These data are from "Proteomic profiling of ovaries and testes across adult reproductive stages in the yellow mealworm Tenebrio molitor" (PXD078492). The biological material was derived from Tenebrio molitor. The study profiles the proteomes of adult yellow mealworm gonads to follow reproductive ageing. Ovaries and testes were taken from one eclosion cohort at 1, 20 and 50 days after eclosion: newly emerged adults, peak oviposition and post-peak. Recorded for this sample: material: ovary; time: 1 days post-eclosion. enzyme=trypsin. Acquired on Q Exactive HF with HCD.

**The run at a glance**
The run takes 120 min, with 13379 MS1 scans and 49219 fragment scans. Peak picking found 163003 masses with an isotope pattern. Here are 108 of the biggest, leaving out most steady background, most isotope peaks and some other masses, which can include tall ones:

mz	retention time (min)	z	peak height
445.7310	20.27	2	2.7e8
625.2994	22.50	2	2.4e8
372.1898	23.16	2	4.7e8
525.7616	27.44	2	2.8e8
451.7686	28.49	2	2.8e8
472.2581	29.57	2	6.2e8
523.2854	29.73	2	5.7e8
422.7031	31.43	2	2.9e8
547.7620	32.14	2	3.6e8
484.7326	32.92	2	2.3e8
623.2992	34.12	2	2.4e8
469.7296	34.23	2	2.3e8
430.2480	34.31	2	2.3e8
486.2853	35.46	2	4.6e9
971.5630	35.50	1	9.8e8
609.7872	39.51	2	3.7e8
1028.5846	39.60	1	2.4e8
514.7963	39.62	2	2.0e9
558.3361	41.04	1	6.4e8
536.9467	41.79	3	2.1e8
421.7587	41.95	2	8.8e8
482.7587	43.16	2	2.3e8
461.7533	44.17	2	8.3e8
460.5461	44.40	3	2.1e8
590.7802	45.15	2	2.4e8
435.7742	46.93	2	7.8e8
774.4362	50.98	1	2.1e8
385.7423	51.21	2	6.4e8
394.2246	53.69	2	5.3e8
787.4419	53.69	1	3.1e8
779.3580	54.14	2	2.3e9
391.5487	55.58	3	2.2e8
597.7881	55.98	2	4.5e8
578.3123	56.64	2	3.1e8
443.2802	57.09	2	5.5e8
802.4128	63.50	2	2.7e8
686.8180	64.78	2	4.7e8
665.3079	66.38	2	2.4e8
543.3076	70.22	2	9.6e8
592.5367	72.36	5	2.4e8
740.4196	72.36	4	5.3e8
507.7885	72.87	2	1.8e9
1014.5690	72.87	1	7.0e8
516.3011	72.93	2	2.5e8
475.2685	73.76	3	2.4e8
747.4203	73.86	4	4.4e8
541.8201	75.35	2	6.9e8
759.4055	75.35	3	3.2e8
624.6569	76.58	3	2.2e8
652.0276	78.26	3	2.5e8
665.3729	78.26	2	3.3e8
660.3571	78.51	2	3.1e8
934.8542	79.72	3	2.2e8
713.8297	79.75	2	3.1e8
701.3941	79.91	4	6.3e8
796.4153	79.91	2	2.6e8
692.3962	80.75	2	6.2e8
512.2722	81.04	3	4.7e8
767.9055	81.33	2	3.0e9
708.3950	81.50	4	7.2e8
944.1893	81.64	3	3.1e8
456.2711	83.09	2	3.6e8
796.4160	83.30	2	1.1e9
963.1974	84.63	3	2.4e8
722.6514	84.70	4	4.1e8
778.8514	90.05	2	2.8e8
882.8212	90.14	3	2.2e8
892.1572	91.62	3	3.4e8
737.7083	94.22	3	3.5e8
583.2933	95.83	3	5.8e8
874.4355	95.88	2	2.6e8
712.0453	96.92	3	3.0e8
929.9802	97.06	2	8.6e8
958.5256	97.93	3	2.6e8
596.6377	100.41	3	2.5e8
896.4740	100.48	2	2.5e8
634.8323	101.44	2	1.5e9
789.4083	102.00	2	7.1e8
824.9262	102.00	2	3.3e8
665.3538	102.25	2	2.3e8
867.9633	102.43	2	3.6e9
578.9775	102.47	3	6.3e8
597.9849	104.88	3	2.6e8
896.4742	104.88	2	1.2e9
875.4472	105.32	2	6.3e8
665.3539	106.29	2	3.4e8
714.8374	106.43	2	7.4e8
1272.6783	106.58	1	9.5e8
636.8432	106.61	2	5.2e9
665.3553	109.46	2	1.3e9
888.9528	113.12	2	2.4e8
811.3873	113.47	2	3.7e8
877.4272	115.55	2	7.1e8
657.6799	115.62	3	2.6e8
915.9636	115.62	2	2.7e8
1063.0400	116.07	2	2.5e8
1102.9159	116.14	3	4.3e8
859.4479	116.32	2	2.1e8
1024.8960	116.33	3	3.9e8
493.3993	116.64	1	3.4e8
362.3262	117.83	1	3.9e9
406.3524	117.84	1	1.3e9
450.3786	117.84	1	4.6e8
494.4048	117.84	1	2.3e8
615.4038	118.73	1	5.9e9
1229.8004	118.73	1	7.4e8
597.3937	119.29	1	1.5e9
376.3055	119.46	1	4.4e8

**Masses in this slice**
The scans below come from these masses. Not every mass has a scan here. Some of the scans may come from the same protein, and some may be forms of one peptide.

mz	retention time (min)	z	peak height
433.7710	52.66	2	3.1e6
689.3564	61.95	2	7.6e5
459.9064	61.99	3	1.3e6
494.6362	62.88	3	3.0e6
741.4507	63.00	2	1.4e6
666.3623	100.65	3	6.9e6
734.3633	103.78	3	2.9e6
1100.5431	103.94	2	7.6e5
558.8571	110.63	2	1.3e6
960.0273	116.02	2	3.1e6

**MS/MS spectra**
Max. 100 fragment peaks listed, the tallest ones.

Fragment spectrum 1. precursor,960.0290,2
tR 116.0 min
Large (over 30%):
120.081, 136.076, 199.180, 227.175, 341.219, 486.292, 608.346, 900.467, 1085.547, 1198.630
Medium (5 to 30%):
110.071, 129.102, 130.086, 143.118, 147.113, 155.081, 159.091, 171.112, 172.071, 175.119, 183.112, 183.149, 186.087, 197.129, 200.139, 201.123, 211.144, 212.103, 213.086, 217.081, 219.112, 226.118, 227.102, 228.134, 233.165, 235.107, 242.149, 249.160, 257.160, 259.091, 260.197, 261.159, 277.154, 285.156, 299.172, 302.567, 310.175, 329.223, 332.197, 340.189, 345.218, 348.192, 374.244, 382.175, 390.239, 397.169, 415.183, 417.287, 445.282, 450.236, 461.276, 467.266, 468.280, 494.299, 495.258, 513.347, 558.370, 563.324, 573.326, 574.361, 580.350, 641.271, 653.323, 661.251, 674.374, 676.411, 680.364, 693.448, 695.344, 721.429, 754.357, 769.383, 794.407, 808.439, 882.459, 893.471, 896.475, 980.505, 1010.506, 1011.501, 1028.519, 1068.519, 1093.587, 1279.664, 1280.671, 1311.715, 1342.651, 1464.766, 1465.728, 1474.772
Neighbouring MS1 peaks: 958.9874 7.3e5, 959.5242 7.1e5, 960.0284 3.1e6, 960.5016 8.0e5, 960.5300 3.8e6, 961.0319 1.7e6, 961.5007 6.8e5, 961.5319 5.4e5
Plausible peptides:
- LLFAYLLGQPETSPEIK	very strong, 99%
Source protein: Uncharacterized protein (GEV33_011891, A0A8J6HBA9)
Ions assigned: 120.081 (Imm-F), 129.102 (y1-H2O), 130.086 (y1-NH3), 136.076 (Imm-Y), 143.118 (int LG-CO), 147.113 (y1), 171.112 (int LG), 186.087 (int GQ), 199.180 (a2), 219.112 (int FA), 226.118 (int QP), 227.102 (int PE), 227.175 (b2), 233.165 (int LF-CO), 235.107 (int AY), 249.160 (int YL-CO), 260.197 (y2), 261.159 (int LF), 277.154 (int YL), 299.172 (int LGQ), 332.197 (int LFA), 340.189 (int PEI), 348.192 (int AYL), 374.244 (b3), 382.175 (int FAY), 390.239 (int YLL), 415.183 (int PETS), 417.287 (a4), 445.282 (b4), 461.276 (int AYLL), 468.280 (y4-H2O), 486.292 (y4), 495.258 (int LFAY), 573.326 (y5), 580.350 (a5), 608.346 (b5), 674.374 (y6), 721.429 (b6), 882.459 (y8-H2O), 900.467 (y8), 1010.506 (y9-H2O), 1011.501 (y9-NH3), 1028.519 (y9), 1068.519 (y10-NH3), 1085.547 (y10), 1198.630 (y11), 1311.715 (y12), 1474.772 (y13)

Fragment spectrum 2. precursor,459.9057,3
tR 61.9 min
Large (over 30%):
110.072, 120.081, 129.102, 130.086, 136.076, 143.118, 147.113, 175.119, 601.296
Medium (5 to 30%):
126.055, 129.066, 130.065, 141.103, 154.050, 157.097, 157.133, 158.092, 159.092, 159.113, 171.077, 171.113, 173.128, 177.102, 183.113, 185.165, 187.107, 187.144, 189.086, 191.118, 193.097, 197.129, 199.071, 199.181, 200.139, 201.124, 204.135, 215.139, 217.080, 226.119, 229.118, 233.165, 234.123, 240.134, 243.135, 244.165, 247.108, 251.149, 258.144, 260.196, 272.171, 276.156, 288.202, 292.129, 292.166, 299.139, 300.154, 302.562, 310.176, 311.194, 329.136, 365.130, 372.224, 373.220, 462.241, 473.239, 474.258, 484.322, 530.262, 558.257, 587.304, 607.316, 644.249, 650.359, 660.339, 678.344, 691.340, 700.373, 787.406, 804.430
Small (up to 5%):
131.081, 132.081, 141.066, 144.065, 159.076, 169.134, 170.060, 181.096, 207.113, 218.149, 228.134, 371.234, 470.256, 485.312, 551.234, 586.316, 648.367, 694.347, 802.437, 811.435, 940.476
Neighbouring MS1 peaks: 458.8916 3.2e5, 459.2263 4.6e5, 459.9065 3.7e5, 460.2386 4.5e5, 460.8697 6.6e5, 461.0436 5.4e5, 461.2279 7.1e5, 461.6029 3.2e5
Plausible peptides:
- YKDLASVAGYYK	very strong, 99%
Source protein: Uncharacterized protein (GEV33_011891, A0A8J6HBA9)
Ions assigned: 129.102 (y1-H2O), 130.086 (y1-NH3), 136.076 (Imm-Y), 147.113 (y1), 228.134 (int VAG), 240.134 (int ASV-H2O), 258.144 (int ASV), 292.129 (int AGY), 292.166 (b2), 300.154 (int DLA), 310.176 (y2), 473.239 (y3), 530.262 (y4), 601.296 (y5), 660.339 (b6-H2O), 678.344 (b6), 700.373 (y6), 787.406 (y7)

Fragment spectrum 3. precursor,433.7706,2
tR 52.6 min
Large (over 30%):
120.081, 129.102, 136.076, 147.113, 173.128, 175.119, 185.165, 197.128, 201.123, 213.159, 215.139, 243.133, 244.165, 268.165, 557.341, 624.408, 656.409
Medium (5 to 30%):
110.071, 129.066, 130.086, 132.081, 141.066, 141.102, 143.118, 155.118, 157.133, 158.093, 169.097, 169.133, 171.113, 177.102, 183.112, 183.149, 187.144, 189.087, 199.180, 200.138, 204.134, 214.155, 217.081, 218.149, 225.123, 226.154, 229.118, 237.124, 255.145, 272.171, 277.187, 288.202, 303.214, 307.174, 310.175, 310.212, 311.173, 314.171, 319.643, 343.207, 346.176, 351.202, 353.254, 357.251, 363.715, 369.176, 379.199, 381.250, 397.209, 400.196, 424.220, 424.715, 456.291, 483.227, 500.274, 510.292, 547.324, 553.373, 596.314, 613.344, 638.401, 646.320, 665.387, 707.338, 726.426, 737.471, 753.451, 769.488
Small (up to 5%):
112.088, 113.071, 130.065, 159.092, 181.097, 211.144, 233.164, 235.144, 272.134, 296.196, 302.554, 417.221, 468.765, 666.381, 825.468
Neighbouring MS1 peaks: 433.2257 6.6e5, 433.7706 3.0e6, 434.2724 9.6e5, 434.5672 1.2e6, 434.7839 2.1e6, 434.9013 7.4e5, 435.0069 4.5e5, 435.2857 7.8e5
Plausible peptides:
- IEAPVIPK	very strong, 99%
Source protein: Uncharacterized protein (GEV33_011891, A0A8J6HBA9)
Ions assigned: 129.102 (y1-H2O), 130.086 (y1-NH3), 147.113 (y1), 215.139 (a2), 225.123 (b2-H2O), 226.154 (y2-H2O), 243.133 (b2), 244.165 (y2), 268.165 (int APV), 277.187 (y5++), 310.212 (int PVI), 314.171 (b3), 357.251 (y3), 381.250 (int APVI), 397.209 (int EAPV), 510.292 (b5), 553.373 (y5), 624.408 (y6), 753.451 (y7)

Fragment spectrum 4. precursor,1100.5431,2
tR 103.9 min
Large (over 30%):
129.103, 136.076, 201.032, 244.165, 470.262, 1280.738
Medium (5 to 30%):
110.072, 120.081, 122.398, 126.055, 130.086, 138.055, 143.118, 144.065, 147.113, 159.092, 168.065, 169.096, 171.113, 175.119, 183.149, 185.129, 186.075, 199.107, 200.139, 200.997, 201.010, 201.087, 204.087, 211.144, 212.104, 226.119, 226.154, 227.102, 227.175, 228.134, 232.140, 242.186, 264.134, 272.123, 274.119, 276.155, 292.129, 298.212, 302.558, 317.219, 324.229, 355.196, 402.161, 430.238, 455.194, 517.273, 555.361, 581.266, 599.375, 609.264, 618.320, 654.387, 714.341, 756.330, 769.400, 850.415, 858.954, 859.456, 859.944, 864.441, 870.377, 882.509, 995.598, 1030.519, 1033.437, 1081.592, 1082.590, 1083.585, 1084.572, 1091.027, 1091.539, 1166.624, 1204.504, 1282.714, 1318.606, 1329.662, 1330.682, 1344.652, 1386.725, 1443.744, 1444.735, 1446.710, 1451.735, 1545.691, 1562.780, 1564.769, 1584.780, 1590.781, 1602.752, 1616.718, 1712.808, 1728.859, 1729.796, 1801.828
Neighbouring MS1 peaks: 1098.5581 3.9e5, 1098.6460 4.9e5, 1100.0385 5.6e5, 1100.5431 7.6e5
Plausible peptides:
- EAAEAHFNYGNLIDALPEPK via the M+1 peak	very strong, 98%
Source protein: Uncharacterized protein (GEV33_011891, A0A8J6HBA9)
Ions assigned: 110.072 (Imm-H), 120.081 (Imm-F), 129.103 (y1-H2O), 130.086 (y1-NH3), 136.076 (Imm-Y), 147.113 (y1), 201.087 (b2), 226.154 (y2-H2O), 244.165 (y2), 272.123 (b3), 355.196 (y3-H2O), 470.262 (y4), 581.266 (a6), 609.264 (b6), 654.387 (y6), 756.330 (b7), 769.400 (y7), 864.441 (y15++), 870.377 (b8), 882.509 (y8), 1033.437 (b9), 1091.027 (parent-H2O++), 1091.539 (parent-NH3++), 1166.624 (y11), 1204.504 (b11), 1443.744 (y13), 1545.691 (b14), 1616.718 (b15), 1712.808 (b16-NH3), 1729.796 (b16)

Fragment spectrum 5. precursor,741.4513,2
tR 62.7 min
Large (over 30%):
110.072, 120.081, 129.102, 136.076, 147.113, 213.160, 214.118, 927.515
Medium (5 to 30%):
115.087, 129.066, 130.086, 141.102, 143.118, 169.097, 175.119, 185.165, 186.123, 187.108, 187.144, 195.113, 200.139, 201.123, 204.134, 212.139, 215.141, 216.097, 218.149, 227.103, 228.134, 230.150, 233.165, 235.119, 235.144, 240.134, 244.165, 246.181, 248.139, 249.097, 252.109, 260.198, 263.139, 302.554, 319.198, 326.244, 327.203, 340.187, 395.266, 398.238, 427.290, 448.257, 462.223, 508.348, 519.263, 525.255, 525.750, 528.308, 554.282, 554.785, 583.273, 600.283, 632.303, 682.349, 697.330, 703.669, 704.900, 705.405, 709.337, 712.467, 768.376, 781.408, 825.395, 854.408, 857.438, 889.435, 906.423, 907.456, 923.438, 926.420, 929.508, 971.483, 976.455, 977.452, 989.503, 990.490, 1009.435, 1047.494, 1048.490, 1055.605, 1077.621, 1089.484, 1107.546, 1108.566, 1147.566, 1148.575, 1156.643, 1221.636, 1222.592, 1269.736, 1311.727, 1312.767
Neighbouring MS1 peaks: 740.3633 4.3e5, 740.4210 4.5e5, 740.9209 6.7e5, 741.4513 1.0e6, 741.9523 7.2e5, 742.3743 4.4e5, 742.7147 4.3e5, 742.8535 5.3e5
Plausible peptides:
- VLLTKPEVQEVVK	very strong, 99%
Source protein: Uncharacterized protein (GEV33_011891, A0A8J6HBA9)
Ions assigned: 129.102 (y1-H2O), 130.086 (y1-NH3), 147.113 (y1), 185.165 (a2), 213.160 (b2), 246.181 (y2), 326.244 (b3), 427.290 (b4), 528.308 (y9++), 927.515 (y8), 1055.605 (y9), 1269.736 (y11)

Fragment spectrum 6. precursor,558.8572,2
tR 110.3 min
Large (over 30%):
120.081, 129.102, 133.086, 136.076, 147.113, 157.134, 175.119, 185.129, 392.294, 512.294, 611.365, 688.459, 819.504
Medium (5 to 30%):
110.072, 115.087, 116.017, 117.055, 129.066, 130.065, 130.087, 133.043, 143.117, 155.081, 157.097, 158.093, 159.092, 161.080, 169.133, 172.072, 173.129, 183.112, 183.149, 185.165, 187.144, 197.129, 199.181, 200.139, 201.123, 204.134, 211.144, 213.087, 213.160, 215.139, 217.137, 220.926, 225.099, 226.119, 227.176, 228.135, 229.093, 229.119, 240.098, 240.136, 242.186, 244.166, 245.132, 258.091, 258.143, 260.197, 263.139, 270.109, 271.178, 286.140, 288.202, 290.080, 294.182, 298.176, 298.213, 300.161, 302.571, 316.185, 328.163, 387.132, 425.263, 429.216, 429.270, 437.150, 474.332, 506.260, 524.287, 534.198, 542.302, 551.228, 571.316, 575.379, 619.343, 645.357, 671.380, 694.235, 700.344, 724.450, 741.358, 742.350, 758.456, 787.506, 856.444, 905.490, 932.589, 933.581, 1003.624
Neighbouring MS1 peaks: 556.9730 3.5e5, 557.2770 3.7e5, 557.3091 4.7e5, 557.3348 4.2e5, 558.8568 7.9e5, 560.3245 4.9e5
Plausible peptides:
- LALMITTILK	very strong, 99%
Source protein: Uncharacterized protein (GEV33_011891, A0A8J6HBA9)
Ions assigned: 129.102 (y1-H2O), 130.087 (y1-NH3), 147.113 (y1), 157.134 (a2), 185.129 (b2), 242.186 (y2-H2O), 260.197 (y2), 298.213 (b3), 474.332 (y4), 575.379 (y5), 688.459 (y6), 819.504 (y7), 932.589 (y8), 1003.624 (y9)

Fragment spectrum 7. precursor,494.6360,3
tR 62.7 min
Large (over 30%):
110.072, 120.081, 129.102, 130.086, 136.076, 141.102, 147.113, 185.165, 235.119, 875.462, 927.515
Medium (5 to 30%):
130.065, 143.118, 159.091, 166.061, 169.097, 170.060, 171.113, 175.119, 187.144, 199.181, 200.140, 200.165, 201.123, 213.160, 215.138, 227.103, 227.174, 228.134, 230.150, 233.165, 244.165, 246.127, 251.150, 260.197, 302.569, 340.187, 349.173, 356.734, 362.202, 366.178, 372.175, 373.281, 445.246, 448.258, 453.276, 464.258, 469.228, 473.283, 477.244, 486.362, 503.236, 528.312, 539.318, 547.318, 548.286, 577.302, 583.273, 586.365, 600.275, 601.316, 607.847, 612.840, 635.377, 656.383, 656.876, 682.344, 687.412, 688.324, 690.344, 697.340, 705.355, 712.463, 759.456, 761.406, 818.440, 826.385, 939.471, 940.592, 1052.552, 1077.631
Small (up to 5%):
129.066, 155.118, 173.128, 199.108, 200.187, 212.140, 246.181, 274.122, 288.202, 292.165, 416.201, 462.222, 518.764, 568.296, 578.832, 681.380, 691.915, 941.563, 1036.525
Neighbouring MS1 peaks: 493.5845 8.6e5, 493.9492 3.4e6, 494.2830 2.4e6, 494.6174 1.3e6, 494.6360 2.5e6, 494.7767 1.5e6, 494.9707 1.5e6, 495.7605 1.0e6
The same neutral mass as scan 5, in a different charge state and at about the same time. Shared peaks include scan 5's b2, y1, y2, y8 and y9++.
Plausible peptides:
- VLLTKPEVQEVVK	very strong, 99%
Source protein: Uncharacterized protein (GEV33_011891, A0A8J6HBA9)
Ions assigned: 129.102 (y1-H2O), 130.086 (y1-NH3), 147.113 (y1), 173.128 (y3++), 185.165 (a2), 213.160 (b2), 246.181 (y2), 464.258 (y8++), 528.312 (y9++), 578.832 (y10++), 635.377 (y11++), 691.915 (y12++), 927.515 (y8)
Probably co-isolated: APPHHLDPELLIK, charge 3, m/z 493.95; its peaks: 169.097 (b2), 260.197 (y2), 373.281 (y3), 486.362 (y4), 712.463 (y6), 1077.631 (y9)

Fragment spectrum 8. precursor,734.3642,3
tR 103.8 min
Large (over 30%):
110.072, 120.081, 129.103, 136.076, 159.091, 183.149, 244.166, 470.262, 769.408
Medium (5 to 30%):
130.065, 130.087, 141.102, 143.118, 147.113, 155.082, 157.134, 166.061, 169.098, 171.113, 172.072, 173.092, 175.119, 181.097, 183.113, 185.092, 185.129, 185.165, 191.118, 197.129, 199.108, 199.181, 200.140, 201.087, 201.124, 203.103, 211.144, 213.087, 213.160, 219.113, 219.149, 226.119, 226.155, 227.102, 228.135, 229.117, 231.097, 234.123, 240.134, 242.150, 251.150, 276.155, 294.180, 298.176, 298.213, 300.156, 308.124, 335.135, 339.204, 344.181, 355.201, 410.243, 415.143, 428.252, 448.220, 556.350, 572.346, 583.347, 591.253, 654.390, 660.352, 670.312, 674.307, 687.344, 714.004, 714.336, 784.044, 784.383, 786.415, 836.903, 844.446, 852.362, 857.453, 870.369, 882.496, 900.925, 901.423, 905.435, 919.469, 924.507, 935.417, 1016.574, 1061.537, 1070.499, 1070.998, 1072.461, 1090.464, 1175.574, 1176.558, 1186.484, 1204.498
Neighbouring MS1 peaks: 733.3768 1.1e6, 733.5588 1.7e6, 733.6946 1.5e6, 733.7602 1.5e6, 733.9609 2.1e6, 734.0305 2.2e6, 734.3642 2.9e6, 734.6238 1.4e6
Plausible peptides:
- EAAEAHFNYGNLIDALPEPK via the M+2 peak	very strong, 99%
Source protein: Uncharacterized protein (GEV33_011891, A0A8J6HBA9)
Ions assigned: 110.072 (Imm-H), 120.081 (Imm-F), 129.103 (y1-H2O), 130.087 (y1-NH3), 136.076 (Imm-Y), 147.113 (y1), 173.092 (a2), 201.087 (b2), 226.155 (y2-H2O), 244.166 (y2), 300.156 (int IDA), 335.135 (int NYG), 355.201 (y3-H2O), 448.220 (int YGNL), 470.262 (y4), 583.347 (y5), 591.253 (b6-H2O), 654.390 (y6), 769.408 (y7), 852.362 (b8-H2O), 870.369 (b8), 882.496 (y8), 905.435 (b17-NH3++), 1072.461 (b10-H2O), 1090.464 (b10), 1186.484 (b11-H2O), 1204.498 (b11)

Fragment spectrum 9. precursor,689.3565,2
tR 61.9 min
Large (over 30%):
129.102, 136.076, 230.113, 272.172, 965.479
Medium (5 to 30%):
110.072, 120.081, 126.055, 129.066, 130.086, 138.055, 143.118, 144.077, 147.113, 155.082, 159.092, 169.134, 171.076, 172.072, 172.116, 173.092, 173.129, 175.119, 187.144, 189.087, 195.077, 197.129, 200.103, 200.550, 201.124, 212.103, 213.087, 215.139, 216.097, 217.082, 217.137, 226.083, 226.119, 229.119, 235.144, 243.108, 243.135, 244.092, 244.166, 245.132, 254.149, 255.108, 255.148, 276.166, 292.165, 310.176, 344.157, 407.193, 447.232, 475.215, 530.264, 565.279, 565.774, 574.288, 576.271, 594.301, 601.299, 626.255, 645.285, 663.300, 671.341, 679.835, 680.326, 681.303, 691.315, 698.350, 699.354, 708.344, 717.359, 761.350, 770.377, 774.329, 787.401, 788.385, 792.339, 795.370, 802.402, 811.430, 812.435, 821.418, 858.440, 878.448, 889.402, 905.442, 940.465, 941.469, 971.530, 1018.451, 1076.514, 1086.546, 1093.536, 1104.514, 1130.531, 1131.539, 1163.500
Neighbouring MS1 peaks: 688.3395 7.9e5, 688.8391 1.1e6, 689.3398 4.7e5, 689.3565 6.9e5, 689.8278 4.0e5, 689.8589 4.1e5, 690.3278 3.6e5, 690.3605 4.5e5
Same neutral mass as scan 2, in a different charge state and at about the same time. The peaks in common include scan 2's b2, y1, y2, y4, y5 and y7.
Plausible peptides:
- YKDLASVAGYYK	very strong, 99%
Source protein: Uncharacterized protein (GEV33_011891, A0A8J6HBA9)
Ions assigned: 129.102 (y1-H2O), 130.086 (y1-NH3), 136.076 (Imm-Y), 147.113 (y1), 292.165 (b2), 310.176 (y2), 407.193 (b3), 530.264 (y4), 574.288 (b5-NH3), 601.299 (y5), 770.377 (y7-NH3), 787.401 (y7), 858.440 (y8), 971.530 (y9), 1086.546 (y10)

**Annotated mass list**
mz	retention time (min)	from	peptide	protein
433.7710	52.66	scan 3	IEAPVIPK	Uncharacterized protein (A0A8J6HBA9)
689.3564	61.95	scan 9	YKDLASVAGYYK	Uncharacterized protein (A0A8J6HBA9)
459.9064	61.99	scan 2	YKDLASVAGYYK	Uncharacterized protein (A0A8J6HBA9)
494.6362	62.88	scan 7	VLLTKPEVQEVVK	Uncharacterized protein (A0A8J6HBA9)
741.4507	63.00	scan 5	VLLTKPEVQEVVK	Uncharacterized protein (A0A8J6HBA9)
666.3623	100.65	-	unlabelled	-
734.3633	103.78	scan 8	EAAEAHFNYGNLIDALPEPK via the M+2 peak	Uncharacterized protein (A0A8J6HBA9)
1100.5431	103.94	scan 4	EAAEAHFNYGNLIDALPEPK via the M+1 peak	Uncharacterized protein (A0A8J6HBA9)
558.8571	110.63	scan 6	LALMITTILK	Uncharacterized protein (A0A8J6HBA9)
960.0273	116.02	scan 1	LLFAYLLGQPETSPEIK	Uncharacterized protein (A0A8J6HBA9)

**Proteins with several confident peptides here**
- Scans 1, 2, 3, 4, 5, 6, 7, 8 and 9: 6 peptides of Uncharacterized protein (GEV33_011891, A0A8J6HBA9). These scans cover residues 317-324, 379-391, 405-414, 433-452, 590-601 and 847-863 of its 883 residues.